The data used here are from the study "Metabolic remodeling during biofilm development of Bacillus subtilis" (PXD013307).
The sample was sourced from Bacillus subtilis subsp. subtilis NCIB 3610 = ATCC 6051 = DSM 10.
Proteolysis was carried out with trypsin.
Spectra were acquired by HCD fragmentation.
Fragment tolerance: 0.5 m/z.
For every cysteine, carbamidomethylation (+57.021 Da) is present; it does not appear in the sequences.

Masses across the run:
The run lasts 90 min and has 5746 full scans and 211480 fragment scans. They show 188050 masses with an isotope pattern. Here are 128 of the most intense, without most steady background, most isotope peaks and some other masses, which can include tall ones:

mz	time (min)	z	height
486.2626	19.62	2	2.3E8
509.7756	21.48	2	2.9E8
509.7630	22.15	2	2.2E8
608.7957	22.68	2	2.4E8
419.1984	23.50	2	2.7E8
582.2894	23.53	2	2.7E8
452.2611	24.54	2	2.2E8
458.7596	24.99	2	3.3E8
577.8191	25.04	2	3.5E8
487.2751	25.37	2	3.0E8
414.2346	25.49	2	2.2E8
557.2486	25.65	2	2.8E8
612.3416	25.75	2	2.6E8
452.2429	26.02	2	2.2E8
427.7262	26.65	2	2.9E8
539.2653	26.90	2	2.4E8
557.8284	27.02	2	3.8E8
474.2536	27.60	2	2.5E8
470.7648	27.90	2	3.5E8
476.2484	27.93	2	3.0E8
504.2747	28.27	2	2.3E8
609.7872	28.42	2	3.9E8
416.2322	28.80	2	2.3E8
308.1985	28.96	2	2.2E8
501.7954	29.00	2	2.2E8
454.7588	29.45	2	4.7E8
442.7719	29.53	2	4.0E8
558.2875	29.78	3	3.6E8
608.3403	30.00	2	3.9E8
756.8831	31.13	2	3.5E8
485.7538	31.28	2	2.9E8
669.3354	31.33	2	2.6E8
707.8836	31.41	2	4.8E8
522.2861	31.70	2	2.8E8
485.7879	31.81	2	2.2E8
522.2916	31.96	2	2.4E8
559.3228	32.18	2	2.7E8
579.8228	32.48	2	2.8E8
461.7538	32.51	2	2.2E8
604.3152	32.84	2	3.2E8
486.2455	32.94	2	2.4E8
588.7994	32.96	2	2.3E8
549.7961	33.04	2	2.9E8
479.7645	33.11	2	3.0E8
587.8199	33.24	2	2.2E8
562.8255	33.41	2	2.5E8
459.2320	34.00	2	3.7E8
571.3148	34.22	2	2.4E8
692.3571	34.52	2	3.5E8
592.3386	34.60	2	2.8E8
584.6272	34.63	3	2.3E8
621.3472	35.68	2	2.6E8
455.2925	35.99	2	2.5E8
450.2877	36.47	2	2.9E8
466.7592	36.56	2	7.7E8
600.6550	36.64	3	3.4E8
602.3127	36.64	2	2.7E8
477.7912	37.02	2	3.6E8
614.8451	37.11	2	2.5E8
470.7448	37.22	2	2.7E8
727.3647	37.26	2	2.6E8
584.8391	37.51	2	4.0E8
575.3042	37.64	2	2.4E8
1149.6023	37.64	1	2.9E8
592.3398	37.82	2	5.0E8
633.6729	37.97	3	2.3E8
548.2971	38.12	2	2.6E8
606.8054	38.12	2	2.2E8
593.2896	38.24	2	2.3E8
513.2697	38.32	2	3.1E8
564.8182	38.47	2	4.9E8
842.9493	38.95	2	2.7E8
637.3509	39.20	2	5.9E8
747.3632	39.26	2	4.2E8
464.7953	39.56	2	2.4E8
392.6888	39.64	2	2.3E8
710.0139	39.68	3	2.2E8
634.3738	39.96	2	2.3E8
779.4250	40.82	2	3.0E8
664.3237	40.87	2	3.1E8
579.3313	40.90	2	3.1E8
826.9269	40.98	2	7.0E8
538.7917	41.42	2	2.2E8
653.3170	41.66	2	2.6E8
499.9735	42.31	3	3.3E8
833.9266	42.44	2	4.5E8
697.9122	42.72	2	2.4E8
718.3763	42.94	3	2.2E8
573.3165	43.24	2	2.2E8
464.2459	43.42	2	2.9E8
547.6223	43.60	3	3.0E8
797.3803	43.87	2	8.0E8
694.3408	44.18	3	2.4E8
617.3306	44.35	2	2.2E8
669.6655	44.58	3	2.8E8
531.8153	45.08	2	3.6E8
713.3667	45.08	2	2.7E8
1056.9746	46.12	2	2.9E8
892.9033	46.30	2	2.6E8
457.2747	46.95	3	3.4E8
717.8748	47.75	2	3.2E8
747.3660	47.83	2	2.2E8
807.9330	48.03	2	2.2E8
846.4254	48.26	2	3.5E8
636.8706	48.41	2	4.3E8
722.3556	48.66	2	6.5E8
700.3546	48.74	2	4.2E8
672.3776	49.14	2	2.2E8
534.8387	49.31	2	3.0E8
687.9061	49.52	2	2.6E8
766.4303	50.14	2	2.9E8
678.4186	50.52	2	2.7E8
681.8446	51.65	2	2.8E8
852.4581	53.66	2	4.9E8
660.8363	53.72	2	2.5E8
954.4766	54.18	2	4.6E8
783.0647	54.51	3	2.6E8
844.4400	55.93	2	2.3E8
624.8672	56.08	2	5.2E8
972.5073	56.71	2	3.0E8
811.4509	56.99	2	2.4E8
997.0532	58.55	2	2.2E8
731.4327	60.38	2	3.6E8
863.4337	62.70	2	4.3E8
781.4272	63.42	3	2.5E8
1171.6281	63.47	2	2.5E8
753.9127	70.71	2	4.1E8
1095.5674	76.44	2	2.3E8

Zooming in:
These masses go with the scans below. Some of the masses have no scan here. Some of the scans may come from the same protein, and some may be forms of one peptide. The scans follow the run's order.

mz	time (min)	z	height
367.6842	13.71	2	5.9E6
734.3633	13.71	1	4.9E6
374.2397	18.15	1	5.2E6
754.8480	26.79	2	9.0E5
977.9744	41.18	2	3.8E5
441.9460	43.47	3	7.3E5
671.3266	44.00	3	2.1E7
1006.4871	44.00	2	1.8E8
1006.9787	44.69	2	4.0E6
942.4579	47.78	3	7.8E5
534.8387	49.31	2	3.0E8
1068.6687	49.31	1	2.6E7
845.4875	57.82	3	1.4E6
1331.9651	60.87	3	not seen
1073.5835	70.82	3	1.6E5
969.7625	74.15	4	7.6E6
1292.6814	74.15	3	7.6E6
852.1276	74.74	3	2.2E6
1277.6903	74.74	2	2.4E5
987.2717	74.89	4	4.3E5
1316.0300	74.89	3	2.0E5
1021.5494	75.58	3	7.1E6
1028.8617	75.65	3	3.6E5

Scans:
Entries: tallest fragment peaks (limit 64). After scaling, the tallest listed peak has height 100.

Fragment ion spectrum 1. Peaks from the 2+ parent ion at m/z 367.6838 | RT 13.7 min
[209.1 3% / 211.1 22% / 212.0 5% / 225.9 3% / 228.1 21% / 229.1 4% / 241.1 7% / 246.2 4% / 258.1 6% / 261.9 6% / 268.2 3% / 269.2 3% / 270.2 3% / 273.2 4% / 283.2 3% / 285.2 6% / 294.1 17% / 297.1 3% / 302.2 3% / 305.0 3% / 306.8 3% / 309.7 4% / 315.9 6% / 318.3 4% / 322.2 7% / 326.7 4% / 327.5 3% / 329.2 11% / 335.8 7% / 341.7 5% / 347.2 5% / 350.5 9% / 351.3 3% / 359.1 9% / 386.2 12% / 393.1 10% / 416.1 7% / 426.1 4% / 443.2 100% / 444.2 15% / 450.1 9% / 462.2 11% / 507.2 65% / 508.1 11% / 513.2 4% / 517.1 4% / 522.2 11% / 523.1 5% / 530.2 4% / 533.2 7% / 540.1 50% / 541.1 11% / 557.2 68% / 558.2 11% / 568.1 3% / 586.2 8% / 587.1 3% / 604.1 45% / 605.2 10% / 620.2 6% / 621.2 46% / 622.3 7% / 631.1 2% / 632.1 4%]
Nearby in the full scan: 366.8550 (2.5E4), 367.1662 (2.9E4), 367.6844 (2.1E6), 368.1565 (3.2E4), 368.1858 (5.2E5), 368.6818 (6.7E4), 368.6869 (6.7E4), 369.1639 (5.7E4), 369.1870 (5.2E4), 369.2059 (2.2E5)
Peptide: LNGGAM(ox)R (prob. 0.99)
Protein: Glyceraldehyde-3-phosphate dehydrogenase 1 (gapA, P09124)
Peak annotations: 322.2 y2; 393.1 y3; 450.1 y4; 507.2 y5; 621.2 y6; 228.1 b2; 285.2 b3; 604.1 y6-NH3; 211.1 b2-NH3; 508.1 y5 13C; 605.2 y6-NH3 13C; 622.3 y6 13C

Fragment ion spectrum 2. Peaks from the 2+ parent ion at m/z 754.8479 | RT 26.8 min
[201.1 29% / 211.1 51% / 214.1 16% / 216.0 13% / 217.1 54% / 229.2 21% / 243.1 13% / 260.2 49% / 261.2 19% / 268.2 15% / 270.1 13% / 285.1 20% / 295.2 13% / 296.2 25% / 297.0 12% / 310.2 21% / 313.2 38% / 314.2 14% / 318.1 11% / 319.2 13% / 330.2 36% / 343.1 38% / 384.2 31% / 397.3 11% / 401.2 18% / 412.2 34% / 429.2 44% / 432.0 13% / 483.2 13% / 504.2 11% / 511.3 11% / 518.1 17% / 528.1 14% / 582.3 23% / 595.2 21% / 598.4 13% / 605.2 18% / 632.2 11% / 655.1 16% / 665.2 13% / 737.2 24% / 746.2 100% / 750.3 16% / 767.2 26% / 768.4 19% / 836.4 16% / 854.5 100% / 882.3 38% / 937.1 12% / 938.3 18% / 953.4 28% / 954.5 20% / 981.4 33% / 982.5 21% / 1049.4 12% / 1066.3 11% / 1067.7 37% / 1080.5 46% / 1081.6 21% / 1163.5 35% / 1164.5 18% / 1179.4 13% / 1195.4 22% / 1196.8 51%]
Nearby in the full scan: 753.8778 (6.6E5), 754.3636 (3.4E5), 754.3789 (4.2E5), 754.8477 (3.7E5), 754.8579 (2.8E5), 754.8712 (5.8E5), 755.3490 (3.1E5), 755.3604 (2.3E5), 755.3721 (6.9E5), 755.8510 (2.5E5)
Peptide: SEEPLVSGDYNGNK (prob. 0.99)
Protein: Glyceraldehyde-3-phosphate dehydrogenase 1 (gapA, P09124)
Peak annotations: 432.0 y4; 595.2 y5; 767.2 y7; 384.2 y7++; 854.5 y8; 953.4 y9; 1066.3 y10; 1163.5 y11; 582.3 y11++; 217.1 b2; 655.1 b6; 243.1 y2-H2O; 750.3 y7-NH3; 836.4 y8-H2O; 528.1 a5; 318.1 y3 or a3; 1049.4 y10-NH3 or a10; 746.2 prec-H2O++; 954.5 y9 13C; 1164.5 y11 13C

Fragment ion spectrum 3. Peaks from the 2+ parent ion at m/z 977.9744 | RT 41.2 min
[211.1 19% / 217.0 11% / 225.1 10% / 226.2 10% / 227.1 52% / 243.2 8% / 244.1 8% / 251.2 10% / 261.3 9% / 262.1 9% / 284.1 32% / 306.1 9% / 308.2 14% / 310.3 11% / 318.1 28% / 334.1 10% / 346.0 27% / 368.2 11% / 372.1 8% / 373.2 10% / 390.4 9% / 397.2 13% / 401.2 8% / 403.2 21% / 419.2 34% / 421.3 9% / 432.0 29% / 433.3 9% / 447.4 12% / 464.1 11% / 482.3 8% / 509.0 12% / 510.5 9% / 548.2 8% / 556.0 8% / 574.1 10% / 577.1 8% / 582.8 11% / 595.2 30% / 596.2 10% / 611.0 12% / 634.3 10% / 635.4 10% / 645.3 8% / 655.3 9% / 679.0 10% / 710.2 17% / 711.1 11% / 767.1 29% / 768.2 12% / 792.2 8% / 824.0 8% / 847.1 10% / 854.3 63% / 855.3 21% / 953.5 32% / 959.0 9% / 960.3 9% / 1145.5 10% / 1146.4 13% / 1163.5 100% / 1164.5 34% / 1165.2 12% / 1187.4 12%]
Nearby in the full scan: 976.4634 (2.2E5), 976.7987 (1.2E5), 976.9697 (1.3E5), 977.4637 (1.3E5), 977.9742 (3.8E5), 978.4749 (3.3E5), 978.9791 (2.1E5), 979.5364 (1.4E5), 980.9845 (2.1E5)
Against scan 2, the neutral mass is about 446.25 Da heavier. Shared peaks include that scan's y4, y5, y7, y8, y9 and y11.
Peptide: ILGYSEEPLVSGDYNGNK (prob. 0.99)
Protein: Glyceraldehyde-3-phosphate dehydrogenase 1 (gapA, P09124)
Peak annotations: 261.3 y2; 318.1 y3; 432.0 y4; 595.2 y5; 710.2 y6; 767.1 y7; 854.3 y8; 953.5 y9; 1163.5 y11; 227.1 b2; 284.1 b3; 447.4 b4; 792.2 b7; 243.2 y2-H2O; 244.1 y2-NH3; 577.1 y5-H2O; 1145.5 y11-H2O; 1146.4 y11-NH3; 645.3 b6-H2O; 419.2 a4; 596.2 y5 13C; 768.2 y7 13C; 855.3 y8 13C; 1164.5 y11 13C

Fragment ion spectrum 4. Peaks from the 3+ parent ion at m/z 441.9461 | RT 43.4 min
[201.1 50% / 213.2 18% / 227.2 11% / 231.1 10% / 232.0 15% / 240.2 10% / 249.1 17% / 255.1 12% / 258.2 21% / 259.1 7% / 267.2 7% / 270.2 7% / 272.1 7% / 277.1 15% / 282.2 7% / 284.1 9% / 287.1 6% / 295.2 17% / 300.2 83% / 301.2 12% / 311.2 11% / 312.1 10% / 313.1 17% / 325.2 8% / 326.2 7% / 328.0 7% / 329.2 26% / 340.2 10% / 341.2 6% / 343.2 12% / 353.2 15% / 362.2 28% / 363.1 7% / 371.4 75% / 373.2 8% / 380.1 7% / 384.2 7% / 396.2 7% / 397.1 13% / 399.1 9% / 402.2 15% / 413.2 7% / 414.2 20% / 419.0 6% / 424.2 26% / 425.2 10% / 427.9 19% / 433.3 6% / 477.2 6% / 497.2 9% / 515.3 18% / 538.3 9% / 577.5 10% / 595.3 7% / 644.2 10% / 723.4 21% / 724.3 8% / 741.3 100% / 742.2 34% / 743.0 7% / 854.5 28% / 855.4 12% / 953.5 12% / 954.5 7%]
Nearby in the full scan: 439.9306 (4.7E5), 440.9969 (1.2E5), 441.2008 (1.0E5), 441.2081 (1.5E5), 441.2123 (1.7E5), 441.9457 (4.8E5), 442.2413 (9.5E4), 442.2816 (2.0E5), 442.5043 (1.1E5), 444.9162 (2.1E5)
Peptide: AVSLVLPELK(but)GK (prob. 0.80)
Protein: Glyceraldehyde-3-phosphate dehydrogenase 1 (gapA, P09124), if the peptide is right
Peak annotations: 402.2 y3; 515.3 y4; 644.2 y5; 741.3 y6; 371.4 y6++; 854.5 y7; 427.9 y7++; 953.5 y8; 477.2 y8++; 577.5 y10++; 258.2 b3; 384.2 y3-H2O; 497.2 y4-H2O; 240.2 b3-H2O; 353.2 b4-H2O; 396.2 b8-H2O++; 343.2 a4; 742.2 y6 13C; 855.4 y7 13C; 954.5 y8 13C

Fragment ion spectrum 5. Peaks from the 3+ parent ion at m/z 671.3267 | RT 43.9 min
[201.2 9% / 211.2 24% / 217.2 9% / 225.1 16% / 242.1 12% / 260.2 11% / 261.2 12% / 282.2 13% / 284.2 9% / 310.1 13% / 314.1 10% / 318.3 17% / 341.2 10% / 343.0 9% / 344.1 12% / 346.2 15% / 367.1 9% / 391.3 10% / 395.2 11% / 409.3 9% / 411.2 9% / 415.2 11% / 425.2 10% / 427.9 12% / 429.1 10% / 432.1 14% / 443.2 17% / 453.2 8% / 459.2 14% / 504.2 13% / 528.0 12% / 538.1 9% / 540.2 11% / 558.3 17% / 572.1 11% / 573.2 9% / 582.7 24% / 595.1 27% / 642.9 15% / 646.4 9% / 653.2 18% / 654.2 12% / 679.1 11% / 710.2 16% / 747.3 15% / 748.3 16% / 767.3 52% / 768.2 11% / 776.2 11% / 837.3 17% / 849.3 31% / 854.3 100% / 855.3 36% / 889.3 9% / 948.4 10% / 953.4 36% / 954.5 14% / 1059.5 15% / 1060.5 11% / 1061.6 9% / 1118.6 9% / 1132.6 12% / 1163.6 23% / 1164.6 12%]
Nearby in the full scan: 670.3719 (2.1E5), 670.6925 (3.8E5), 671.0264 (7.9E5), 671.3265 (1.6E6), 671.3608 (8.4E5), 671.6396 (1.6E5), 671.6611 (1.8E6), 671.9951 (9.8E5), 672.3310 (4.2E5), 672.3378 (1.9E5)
Against scan 3, the neutral mass is about 57.02 Da heavier. Shared peaks include scan 3's y2, y4, y5, y6, y7, y8, y9 and y11. Shifted by that mass: that scan's b2 to 284.2 (b3 here), b3 to 341.2 (b4 here), b4 to 504.2 (b5 here), b7 to 849.3 (b8 here).
Peptide: GILGYSEEPLVSGDYNGNK (prob. 0.99)
Protein: Glyceraldehyde-3-phosphate dehydrogenase 1 (gapA, P09124)
Peak annotations: 261.2 y2; 432.1 y4; 595.1 y5; 710.2 y6; 767.3 y7; 854.3 y8; 953.4 y9; 1163.6 y11; 284.2 b3; 341.2 b4; 504.2 b5; 849.3 b8; 1059.5 b10; 837.3 y8-NH3; 642.9 b13-H2O++; 768.2 y7 13C; 855.3 y8 13C; 954.5 y9 13C; 1060.5 b10 13C; 1164.6 y11 13C

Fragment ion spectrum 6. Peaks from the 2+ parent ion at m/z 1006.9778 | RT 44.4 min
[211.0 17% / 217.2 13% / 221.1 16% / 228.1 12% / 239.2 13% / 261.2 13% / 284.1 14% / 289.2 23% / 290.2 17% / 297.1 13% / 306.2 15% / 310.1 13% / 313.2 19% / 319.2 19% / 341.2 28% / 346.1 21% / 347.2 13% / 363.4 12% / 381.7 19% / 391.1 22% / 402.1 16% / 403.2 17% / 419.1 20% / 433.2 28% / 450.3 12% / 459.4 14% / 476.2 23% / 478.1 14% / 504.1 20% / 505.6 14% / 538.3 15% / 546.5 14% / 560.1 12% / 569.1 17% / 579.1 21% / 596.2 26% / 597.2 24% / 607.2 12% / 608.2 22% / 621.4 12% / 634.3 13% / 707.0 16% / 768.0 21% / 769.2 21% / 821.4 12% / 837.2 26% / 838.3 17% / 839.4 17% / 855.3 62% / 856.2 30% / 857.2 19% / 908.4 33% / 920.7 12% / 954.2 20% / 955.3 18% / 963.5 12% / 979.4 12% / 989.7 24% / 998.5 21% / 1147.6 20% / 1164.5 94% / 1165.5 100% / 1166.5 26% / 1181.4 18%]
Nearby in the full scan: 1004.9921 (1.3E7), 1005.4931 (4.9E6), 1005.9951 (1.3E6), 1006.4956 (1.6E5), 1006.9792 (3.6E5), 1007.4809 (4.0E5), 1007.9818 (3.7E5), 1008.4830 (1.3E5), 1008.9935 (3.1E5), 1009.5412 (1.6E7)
Compared with scan 5, this peptide measures about 0.98 Da heavier. Shared peaks include scan 5's b3, b4 and b5.
Peptide: GILGYSEEPLVSGDYNGN(deam)K (prob. 0.50); else GILGYSEEPLVSGDYN(deam)GNK (prob. 0.35)
Same sequence; the site is what is uncertain.
Protein: Glyceraldehyde-3-phosphate dehydrogenase 1 (gapA, P09124)
Peak annotations, taking the likeliest candidate: 319.2 y3; 433.2 y4; 596.2 y5; 855.3 y8; 954.2 y9; 1164.5 y11; 284.1 b3; 341.2 b4; 504.1 b5; 313.2 a4; 476.2 a5; 821.4 a8; 856.2 y8 13C

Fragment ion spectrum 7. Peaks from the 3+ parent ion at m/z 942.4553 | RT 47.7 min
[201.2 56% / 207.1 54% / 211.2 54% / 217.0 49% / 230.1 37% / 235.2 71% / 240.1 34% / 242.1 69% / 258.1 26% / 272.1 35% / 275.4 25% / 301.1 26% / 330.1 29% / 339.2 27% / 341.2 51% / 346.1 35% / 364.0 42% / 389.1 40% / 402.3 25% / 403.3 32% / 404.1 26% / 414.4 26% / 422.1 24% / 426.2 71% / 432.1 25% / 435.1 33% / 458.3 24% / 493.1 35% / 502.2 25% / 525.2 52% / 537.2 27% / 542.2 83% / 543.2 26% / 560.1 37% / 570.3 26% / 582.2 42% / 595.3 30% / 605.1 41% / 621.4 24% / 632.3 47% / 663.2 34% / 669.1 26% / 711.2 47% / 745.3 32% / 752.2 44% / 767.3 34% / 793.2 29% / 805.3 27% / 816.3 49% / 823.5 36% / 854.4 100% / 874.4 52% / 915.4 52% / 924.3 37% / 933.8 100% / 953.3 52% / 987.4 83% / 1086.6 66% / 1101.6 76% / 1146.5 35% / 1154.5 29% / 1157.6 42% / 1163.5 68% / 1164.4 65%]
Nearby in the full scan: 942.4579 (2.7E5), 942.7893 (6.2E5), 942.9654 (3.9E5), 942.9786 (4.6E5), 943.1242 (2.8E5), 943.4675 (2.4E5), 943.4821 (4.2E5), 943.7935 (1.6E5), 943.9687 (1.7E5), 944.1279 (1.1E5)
Against scan 5, the neutral mass is about 813.39 Da heavier. The peaks in common include scan 5's y4, y5, y7, y8, y9 and y11. Moved by the same mass: scan 5's b4 to 1154.5 (b12 here).
Peptide: EAAEGDLKGILGYSEEPLVSGDYNGNK (prob. 0.90)
Protein: Glyceraldehyde-3-phosphate dehydrogenase 1 (gapA, P09124)
Peak annotations: 432.1 y4; 595.3 y5; 767.3 y7; 854.4 y8; 953.3 y9; 1163.5 y11; 711.2 y13++; 201.2 b2; 272.1 b3; 458.3 b5; 1154.5 b12; 301.1 y3-NH3

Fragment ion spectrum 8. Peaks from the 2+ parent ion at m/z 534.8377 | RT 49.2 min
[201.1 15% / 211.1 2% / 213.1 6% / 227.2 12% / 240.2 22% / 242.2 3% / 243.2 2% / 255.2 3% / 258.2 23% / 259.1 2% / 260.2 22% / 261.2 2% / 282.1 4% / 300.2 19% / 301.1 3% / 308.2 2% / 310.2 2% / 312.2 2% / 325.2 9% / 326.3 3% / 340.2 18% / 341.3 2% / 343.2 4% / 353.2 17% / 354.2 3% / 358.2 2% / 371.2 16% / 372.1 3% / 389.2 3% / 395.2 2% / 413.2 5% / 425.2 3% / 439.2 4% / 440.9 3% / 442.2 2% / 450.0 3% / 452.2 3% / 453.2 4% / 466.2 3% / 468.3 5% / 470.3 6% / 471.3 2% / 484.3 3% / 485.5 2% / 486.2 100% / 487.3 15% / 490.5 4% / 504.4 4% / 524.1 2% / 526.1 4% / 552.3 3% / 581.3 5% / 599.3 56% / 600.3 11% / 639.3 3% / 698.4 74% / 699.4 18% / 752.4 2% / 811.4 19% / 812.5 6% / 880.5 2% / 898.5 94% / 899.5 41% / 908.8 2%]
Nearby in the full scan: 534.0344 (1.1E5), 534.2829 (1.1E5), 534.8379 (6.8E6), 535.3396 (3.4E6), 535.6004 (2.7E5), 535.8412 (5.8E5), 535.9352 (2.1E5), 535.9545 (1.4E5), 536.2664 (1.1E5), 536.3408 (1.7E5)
Peptide: AVSLVLPELK (prob. 0.99)
Protein: Glyceraldehyde-3-phosphate dehydrogenase 1 (gapA, P09124)
Peak annotations: 260.2 y2; 389.2 y3; 486.2 y4; 599.3 y5; 300.2 y5++; 698.4 y6; 811.4 y7; 898.5 y8; 258.2 b3; 371.2 b4; 470.3 b5; 242.2 y2-H2O; 468.3 y4-H2O; 581.3 y5-H2O; 880.5 y8-H2O; 240.2 b3-H2O; 353.2 b4-H2O; 452.2 b5-H2O; 343.2 a4; 442.2 a5; 471.3 b5 13C; 487.3 y4 13C; 600.3 y5 13C; 699.4 y6 13C; 812.5 y7 13C; 899.5 y8 13C

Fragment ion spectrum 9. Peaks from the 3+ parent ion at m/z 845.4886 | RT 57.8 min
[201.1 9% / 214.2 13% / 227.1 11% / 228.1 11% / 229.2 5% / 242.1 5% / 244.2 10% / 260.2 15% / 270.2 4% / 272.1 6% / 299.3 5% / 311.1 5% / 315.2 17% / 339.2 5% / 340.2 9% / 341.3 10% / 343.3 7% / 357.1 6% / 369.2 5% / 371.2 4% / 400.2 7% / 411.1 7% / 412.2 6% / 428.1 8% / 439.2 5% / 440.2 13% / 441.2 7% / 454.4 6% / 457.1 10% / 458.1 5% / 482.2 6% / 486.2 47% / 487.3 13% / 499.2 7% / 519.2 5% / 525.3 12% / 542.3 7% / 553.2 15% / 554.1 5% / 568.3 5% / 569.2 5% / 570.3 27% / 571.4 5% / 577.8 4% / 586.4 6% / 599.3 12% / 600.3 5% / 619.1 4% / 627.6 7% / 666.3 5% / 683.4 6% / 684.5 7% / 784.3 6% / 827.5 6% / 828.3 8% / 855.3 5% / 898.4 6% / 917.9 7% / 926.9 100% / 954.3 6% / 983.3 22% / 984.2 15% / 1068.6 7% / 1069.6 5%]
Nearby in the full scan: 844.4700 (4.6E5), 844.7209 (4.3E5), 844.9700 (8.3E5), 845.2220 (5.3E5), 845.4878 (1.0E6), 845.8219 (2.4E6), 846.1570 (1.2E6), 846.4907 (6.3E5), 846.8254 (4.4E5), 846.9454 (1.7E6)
Peptide: AAAENIIPTSTGAAK(but)AVSLVLPELK (prob. 0.75)
Protein: Glyceraldehyde-3-phosphate dehydrogenase 1 (gapA, P09124), if the peptide is right
Peak annotations: 260.2 y2; 486.2 y4; 1068.6 y10; 827.5 y16++; 926.9 y18++; 983.3 y19++; 214.2 b3; 343.3 b4; 457.1 b5; 570.3 b6; 683.4 b7; 242.1 y2-H2O; 371.2 y3-H2O; 439.2 b5-H2O; 440.2 b5-NH3; 553.2 b6-NH3; 666.3 b7-NH3; 315.2 a4; 599.3 y5 or b13++; 487.3 y4 13C; 554.1 b6-NH3 13C; 571.4 b6 13C

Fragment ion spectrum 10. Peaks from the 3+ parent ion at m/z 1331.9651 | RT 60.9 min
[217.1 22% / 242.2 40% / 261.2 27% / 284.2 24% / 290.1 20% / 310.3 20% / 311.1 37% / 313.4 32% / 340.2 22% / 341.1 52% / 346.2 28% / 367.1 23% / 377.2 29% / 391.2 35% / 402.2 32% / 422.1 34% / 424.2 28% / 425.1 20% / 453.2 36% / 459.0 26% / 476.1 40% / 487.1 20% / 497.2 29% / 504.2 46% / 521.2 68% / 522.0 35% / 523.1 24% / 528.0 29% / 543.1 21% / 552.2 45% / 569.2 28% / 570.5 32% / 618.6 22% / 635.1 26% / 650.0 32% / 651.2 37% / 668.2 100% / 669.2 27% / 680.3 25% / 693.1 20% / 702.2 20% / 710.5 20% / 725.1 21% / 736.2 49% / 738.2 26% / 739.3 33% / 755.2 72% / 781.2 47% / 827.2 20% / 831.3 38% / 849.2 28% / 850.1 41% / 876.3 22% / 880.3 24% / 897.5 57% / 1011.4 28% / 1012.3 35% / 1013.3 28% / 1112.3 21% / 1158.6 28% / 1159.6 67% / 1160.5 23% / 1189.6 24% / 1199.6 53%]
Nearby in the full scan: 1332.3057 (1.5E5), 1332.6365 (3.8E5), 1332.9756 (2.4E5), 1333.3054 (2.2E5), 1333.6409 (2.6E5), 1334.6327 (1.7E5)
Compared with scan 5, this peptide measures about 1981.92 Da heavier. Shared peaks include scan 5's b3, b4, b5 and b8.
Peptide: GILGYSEEPLVSGDYNGNKNSSTIDALSTMVMEGSMVK (prob. 0.90)
Protein: Glyceraldehyde-3-phosphate dehydrogenase 1 (gapA, P09124)
Peak annotations: 377.2 y3; 521.2 y5; 261.2 y5++; 650.0 y6; 781.2 y7; 391.2 y7++; 880.3 y8; 1011.4 y9; 1112.3 y10; 1199.6 y11; 710.5 y20+++; 284.2 b3; 341.1 b4; 504.2 b5; 849.2 b8; 1158.6 b11; 702.2 b7-H2O; 831.3 b8-H2O

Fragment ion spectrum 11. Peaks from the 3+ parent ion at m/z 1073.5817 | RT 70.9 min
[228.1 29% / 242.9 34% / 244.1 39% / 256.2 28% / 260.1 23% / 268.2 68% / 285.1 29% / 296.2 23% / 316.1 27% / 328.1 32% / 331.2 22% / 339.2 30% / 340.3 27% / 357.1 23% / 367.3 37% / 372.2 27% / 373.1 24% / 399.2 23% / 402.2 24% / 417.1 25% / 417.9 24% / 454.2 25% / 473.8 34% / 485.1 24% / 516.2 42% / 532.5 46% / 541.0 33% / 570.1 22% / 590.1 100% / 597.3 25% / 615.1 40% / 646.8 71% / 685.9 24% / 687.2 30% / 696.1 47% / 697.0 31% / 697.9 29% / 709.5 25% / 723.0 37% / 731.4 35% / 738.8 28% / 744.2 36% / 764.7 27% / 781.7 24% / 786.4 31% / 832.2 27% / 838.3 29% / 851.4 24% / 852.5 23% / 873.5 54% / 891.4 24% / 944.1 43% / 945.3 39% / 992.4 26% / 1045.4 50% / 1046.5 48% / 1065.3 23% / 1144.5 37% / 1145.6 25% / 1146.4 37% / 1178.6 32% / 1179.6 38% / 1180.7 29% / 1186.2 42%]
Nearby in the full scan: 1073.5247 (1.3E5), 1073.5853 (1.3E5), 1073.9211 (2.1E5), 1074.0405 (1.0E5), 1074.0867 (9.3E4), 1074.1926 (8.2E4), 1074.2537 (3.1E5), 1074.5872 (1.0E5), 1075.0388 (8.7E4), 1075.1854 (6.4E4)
Peptide: RVPTPNVSLVDLVAELNQEVTAEEVNAALK (prob. 0.99)
Protein: Glyceraldehyde-3-phosphate dehydrogenase 1 (gapA, P09124)
Peak annotations: 260.1 y2; 331.2 y3; 402.2 y4; 516.2 y5; 615.1 y6; 744.2 y7; 873.5 y8; 1045.4 y10; 1144.5 y11; 256.2 b2; 454.2 b4; 851.4 b8; 532.5 b10++; 1178.6 b11; 696.1 b13++; 731.4 b14++; 597.3 y6-H2O; 228.1 a2; 1145.6 y11 13C

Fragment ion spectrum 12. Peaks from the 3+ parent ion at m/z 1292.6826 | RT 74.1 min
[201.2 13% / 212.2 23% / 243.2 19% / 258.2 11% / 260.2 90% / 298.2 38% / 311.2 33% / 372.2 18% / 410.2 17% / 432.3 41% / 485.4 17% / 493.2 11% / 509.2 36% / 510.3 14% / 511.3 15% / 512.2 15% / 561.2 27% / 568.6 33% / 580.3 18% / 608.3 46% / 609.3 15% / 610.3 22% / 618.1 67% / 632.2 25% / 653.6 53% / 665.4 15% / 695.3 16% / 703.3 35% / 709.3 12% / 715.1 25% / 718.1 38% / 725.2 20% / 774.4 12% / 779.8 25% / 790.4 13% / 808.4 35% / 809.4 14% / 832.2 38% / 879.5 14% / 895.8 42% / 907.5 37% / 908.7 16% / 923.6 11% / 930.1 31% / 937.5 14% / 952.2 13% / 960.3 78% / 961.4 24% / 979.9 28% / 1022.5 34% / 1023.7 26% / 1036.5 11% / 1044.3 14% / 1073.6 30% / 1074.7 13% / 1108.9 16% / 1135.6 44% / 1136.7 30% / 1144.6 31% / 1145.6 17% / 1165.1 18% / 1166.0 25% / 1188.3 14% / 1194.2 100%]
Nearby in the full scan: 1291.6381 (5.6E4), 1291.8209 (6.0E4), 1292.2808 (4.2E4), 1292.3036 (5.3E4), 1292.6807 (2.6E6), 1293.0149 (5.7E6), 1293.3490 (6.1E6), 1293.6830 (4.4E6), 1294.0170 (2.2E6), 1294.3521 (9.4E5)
Peptide: VPTPNVSLVDLVAELNQEVTAEEVNAALKEAAEGDLK (prob. 0.99)
Protein: Glyceraldehyde-3-phosphate dehydrogenase 1 (gapA, P09124)
Peak annotations: 260.2 y2; 432.3 y4; 561.2 y5; 632.2 y6; 703.3 y7; 832.2 y8; 1073.6 y10; 1144.6 y11; 665.4 y13++; 715.1 y14++; 930.1 y18++; 979.9 y19++; 1044.3 y20++; 1165.1 y22++; 952.2 y27+++; 298.2 b3; 509.2 b5; 608.3 b6; 695.3 b7; 808.4 b8; 907.5 b9; 1022.5 b10; 1135.6 b11; 790.4 b8-H2O; 580.3 a6; 879.5 a9 or y17++; 960.3 b18++ or y9; 510.3 b5 13C; 609.3 b6 13C; 809.4 b8 13C; 908.7 b9 13C; 1023.7 b10 13C; 1074.7 y10 13C; 1136.7 b11 13C; 1145.6 y11 13C

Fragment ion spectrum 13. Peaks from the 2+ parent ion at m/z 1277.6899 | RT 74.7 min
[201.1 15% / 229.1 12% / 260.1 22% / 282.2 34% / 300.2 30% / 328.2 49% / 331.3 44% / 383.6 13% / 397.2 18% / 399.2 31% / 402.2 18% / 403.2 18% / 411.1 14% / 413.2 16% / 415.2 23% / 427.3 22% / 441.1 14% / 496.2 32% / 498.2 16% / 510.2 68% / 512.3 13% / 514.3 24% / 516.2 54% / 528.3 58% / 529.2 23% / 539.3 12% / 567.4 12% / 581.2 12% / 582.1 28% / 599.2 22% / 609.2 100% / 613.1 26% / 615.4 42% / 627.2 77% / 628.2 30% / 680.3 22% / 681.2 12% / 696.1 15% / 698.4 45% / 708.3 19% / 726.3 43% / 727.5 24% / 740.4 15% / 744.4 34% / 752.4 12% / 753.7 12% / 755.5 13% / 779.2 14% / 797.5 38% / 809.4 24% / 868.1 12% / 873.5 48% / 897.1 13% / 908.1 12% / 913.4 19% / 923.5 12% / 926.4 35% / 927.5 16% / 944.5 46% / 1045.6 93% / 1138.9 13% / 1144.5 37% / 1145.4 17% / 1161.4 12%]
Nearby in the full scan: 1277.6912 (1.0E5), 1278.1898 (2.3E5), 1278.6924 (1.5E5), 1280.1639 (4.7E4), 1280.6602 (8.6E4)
Relative to scan 11, this peptide measures about 664.36 Da lighter. Shared peaks include that scan's y3, y4, y5, y6, y7, y8, y10 and y11. Moved by the same mass: scan 11's b11 to 514.3 (b5 here).
Peptide: VSLVDLVAELNQEVTAEEVNAALK (prob. 0.99)
Protein: Glyceraldehyde-3-phosphate dehydrogenase 1 (gapA, P09124)
Peak annotations: 260.1 y2; 331.3 y3; 402.2 y4; 516.2 y5; 615.4 y6; 744.4 y7; 873.5 y8; 944.5 y9; 1045.6 y10; 1144.5 y11; 300.2 b3; 399.2 b4; 514.3 b5; 627.2 b6; 726.3 b7; 797.5 b8; 926.4 b9; 498.2 y5-H2O; 282.2 b3-H2O; 496.2 b5-H2O; 708.3 b7-H2O; 698.4 a7; 628.2 b6 13C; 727.5 b7 13C; 927.5 b9 13C; 1145.4 y11 13C

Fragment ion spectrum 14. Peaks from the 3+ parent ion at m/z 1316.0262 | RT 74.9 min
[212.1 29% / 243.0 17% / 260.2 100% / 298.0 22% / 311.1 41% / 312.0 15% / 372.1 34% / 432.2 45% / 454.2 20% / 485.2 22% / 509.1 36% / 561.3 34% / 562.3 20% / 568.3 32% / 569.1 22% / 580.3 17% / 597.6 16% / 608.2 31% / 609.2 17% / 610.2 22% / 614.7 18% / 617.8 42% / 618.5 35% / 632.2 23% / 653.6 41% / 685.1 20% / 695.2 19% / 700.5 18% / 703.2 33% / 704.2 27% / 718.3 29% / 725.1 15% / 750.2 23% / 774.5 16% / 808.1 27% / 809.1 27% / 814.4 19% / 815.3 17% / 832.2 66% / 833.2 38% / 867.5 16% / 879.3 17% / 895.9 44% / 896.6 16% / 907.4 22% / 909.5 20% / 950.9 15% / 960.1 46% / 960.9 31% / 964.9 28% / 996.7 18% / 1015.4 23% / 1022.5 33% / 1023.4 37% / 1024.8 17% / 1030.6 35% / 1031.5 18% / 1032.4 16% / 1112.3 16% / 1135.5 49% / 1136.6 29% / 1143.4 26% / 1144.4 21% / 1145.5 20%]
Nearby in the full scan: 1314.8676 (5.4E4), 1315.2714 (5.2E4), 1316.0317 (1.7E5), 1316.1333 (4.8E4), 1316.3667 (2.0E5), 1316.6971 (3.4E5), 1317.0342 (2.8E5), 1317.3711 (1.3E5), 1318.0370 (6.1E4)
Relative to scan 12, this peptide measures about 70.03 Da heavier. Recurring here: that scan's b10, b11, y2, y4, y5, y6, y7 and y8. Shifted by that mass, divided by the ion's charge: that scan's y13++ to 700.5, y18++ to 964.9.
Peptide: VPTPNVSLVDLVAELNQEVTAEEVNAALK(but)EAAEGDLK (prob. 0.85)
Protein: Glyceraldehyde-3-phosphate dehydrogenase 1 (gapA, P09124)
Peak annotations: 260.2 y2; 432.2 y4; 561.3 y5; 632.2 y6; 703.2 y7; 832.2 y8; 1030.6 y9; 700.5 y13++; 964.9 y18++; 298.0 b3; 509.1 b5; 608.2 b6; 695.2 b7; 907.4 b9; 1022.5 b10; 1135.5 b11; 960.1 b18++; 243.0 y2-NH3; 580.3 a6; 814.4 y8-H2O or y15++; 1143.4 y21++ or y10; 833.2 y8 13C; 1031.5 y9 13C; 1136.6 b11 13C

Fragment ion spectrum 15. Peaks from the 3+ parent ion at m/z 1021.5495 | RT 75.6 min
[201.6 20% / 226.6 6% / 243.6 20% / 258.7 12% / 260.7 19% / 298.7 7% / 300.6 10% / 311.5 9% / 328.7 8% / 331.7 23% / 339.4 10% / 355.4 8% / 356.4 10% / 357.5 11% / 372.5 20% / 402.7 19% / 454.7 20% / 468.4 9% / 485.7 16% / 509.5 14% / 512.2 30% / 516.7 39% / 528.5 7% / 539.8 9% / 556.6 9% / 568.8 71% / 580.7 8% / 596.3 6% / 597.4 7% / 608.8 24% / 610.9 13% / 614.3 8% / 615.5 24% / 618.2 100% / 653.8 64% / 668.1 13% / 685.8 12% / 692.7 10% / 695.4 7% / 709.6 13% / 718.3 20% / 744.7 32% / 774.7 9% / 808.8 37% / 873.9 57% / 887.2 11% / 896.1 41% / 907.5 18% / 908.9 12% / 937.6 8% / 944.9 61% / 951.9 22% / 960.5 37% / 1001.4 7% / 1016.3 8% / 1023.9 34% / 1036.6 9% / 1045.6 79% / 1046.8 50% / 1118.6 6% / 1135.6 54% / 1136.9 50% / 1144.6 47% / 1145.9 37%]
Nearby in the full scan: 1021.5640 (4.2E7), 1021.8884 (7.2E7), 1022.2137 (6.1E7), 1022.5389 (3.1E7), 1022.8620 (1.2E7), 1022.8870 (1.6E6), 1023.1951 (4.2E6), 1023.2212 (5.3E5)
Compared with scan 11, the neutral mass is about 156.10 Da lighter. The peaks in common include that scan's y3, y6, y8 and y10.
Peptide: VPTPNVSLVDLVAELNQEVTAEEVNAALK (prob. 0.99)
Protein: Glyceraldehyde-3-phosphate dehydrogenase 1 (gapA, P09124)
Peak annotations: 260.7 y2; 331.7 y3; 402.7 y4; 516.7 y5; 615.5 y6; 744.7 y7; 873.9 y8; 944.9 y9; 1045.6 y10; 298.7 b3; 509.5 b5; 608.8 b6; 808.8 b8; 718.3 b14++; 774.7 b15++; 960.5 b18++; 580.7 a6

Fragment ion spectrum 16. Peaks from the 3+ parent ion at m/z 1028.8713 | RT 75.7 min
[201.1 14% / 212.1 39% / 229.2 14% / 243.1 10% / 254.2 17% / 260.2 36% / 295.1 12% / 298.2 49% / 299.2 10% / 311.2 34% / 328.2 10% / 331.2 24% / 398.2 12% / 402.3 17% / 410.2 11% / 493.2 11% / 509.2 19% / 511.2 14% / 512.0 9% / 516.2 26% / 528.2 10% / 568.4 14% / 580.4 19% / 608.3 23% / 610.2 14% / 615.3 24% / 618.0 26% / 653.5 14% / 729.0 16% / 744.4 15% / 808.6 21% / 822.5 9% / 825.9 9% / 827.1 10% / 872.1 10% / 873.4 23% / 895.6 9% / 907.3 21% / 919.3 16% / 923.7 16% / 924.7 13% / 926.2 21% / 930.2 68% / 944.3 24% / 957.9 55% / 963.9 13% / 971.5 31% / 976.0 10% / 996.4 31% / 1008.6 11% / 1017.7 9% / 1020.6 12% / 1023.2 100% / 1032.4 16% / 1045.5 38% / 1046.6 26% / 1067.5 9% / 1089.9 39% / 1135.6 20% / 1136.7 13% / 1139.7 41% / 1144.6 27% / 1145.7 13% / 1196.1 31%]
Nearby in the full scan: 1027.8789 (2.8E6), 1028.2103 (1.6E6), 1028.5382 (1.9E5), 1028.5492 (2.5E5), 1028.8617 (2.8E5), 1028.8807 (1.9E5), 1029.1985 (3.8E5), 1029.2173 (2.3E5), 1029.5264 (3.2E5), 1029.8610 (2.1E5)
Compared with scan 15, the neutral mass is about 21.97 Da heavier. Recurring here: that scan's b3, b5, y3, y4, y6, y7 and y10.
Peptide: VPTPNVSLVDLVAELNQEVTAEEVNAALK with a sodium ion in place of a proton (+21.982 Da); the site is not settled (prob. 0.90)
Protein: Glyceraldehyde-3-phosphate dehydrogenase 1 (gapA, P09124)
Peak annotations: 260.2 y2; 331.2 y3; 402.3 y4; 516.2 y5; 615.3 y6; 744.4 y7; 873.4 y8; 944.3 y9; 1045.5 y10; 1144.6 y11; 825.9 y15++; 926.2 y17++; 1032.4 y19++; 1089.9 y20++; 298.2 b3; 509.2 b5; 608.3 b6; 1135.6 b11; 895.6 b17++; 1020.6 b19++; 243.1 y2-NH3; 822.5 b16-H2O++; 1046.6 y10 13C; 1136.7 b11 13C; 1145.7 y11 13C

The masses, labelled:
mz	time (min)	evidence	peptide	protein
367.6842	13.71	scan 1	LNGGAM(ox)R	gapA
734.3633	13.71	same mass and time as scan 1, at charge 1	LNGGAM(ox)R	gapA
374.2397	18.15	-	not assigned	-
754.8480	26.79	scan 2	SEEPLVSGDYNGNK	gapA
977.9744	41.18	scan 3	ILGYSEEPLVSGDYNGNK	gapA
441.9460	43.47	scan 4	AVSLVLPELK(but)GK (uncertain)	gapA, if the peptide is right
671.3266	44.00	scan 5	GILGYSEEPLVSGDYNGNK	gapA
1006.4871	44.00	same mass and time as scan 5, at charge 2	GILGYSEEPLVSGDYNGNK	gapA
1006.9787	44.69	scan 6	GILGYSEEPLVSGDYNGN(deam)K (site uncertain)	gapA
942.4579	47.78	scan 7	EAAEGDLKGILGYSEEPLVSGDYNGNK	gapA
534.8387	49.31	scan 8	AVSLVLPELK	gapA
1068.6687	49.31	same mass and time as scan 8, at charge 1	AVSLVLPELK	gapA
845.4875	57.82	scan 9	AAAENIIPTSTGAAK(but)AVSLVLPELK (uncertain)	gapA, if the peptide is right
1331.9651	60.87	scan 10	GILGYSEEPLVSGDYNGNKNSSTIDALSTMVMEGSMVK	gapA
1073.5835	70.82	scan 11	RVPTPNVSLVDLVAELNQEVTAEEVNAALK	gapA
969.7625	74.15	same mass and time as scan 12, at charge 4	VPTPNVSLVDLVAELNQEVTAEEVNAALKEAAEGDLK	gapA
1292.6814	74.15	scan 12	VPTPNVSLVDLVAELNQEVTAEEVNAALKEAAEGDLK	gapA
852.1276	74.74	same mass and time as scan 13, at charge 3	VSLVDLVAELNQEVTAEEVNAALK	gapA
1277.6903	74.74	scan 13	VSLVDLVAELNQEVTAEEVNAALK	gapA
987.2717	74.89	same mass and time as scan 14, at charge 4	VPTPNVSLVDLVAELNQEVTAEEVNAALK(but)EAAEGDLK	gapA
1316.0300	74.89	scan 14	VPTPNVSLVDLVAELNQEVTAEEVNAALK(but)EAAEGDLK	gapA
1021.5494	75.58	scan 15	VPTPNVSLVDLVAELNQEVTAEEVNAALK	gapA
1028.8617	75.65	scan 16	VPTPNVSLVDLVAELNQEVTAEEVNAALK plus a sodium ion in place of a proton (+21.982 Da), site not determined	gapA

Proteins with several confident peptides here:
- Scans 1, 2, 3, 5, 6, 7, 8, 10, 11, 12, 13, 14, 15 and 16: 11 peptides of Glyceraldehyde-3-phosphate dehydrogenase 1 (gapA, P09124). These scans cover residues 215-224 and 227-308 of its 335 residues. Scans 4 and 9 may belong here too.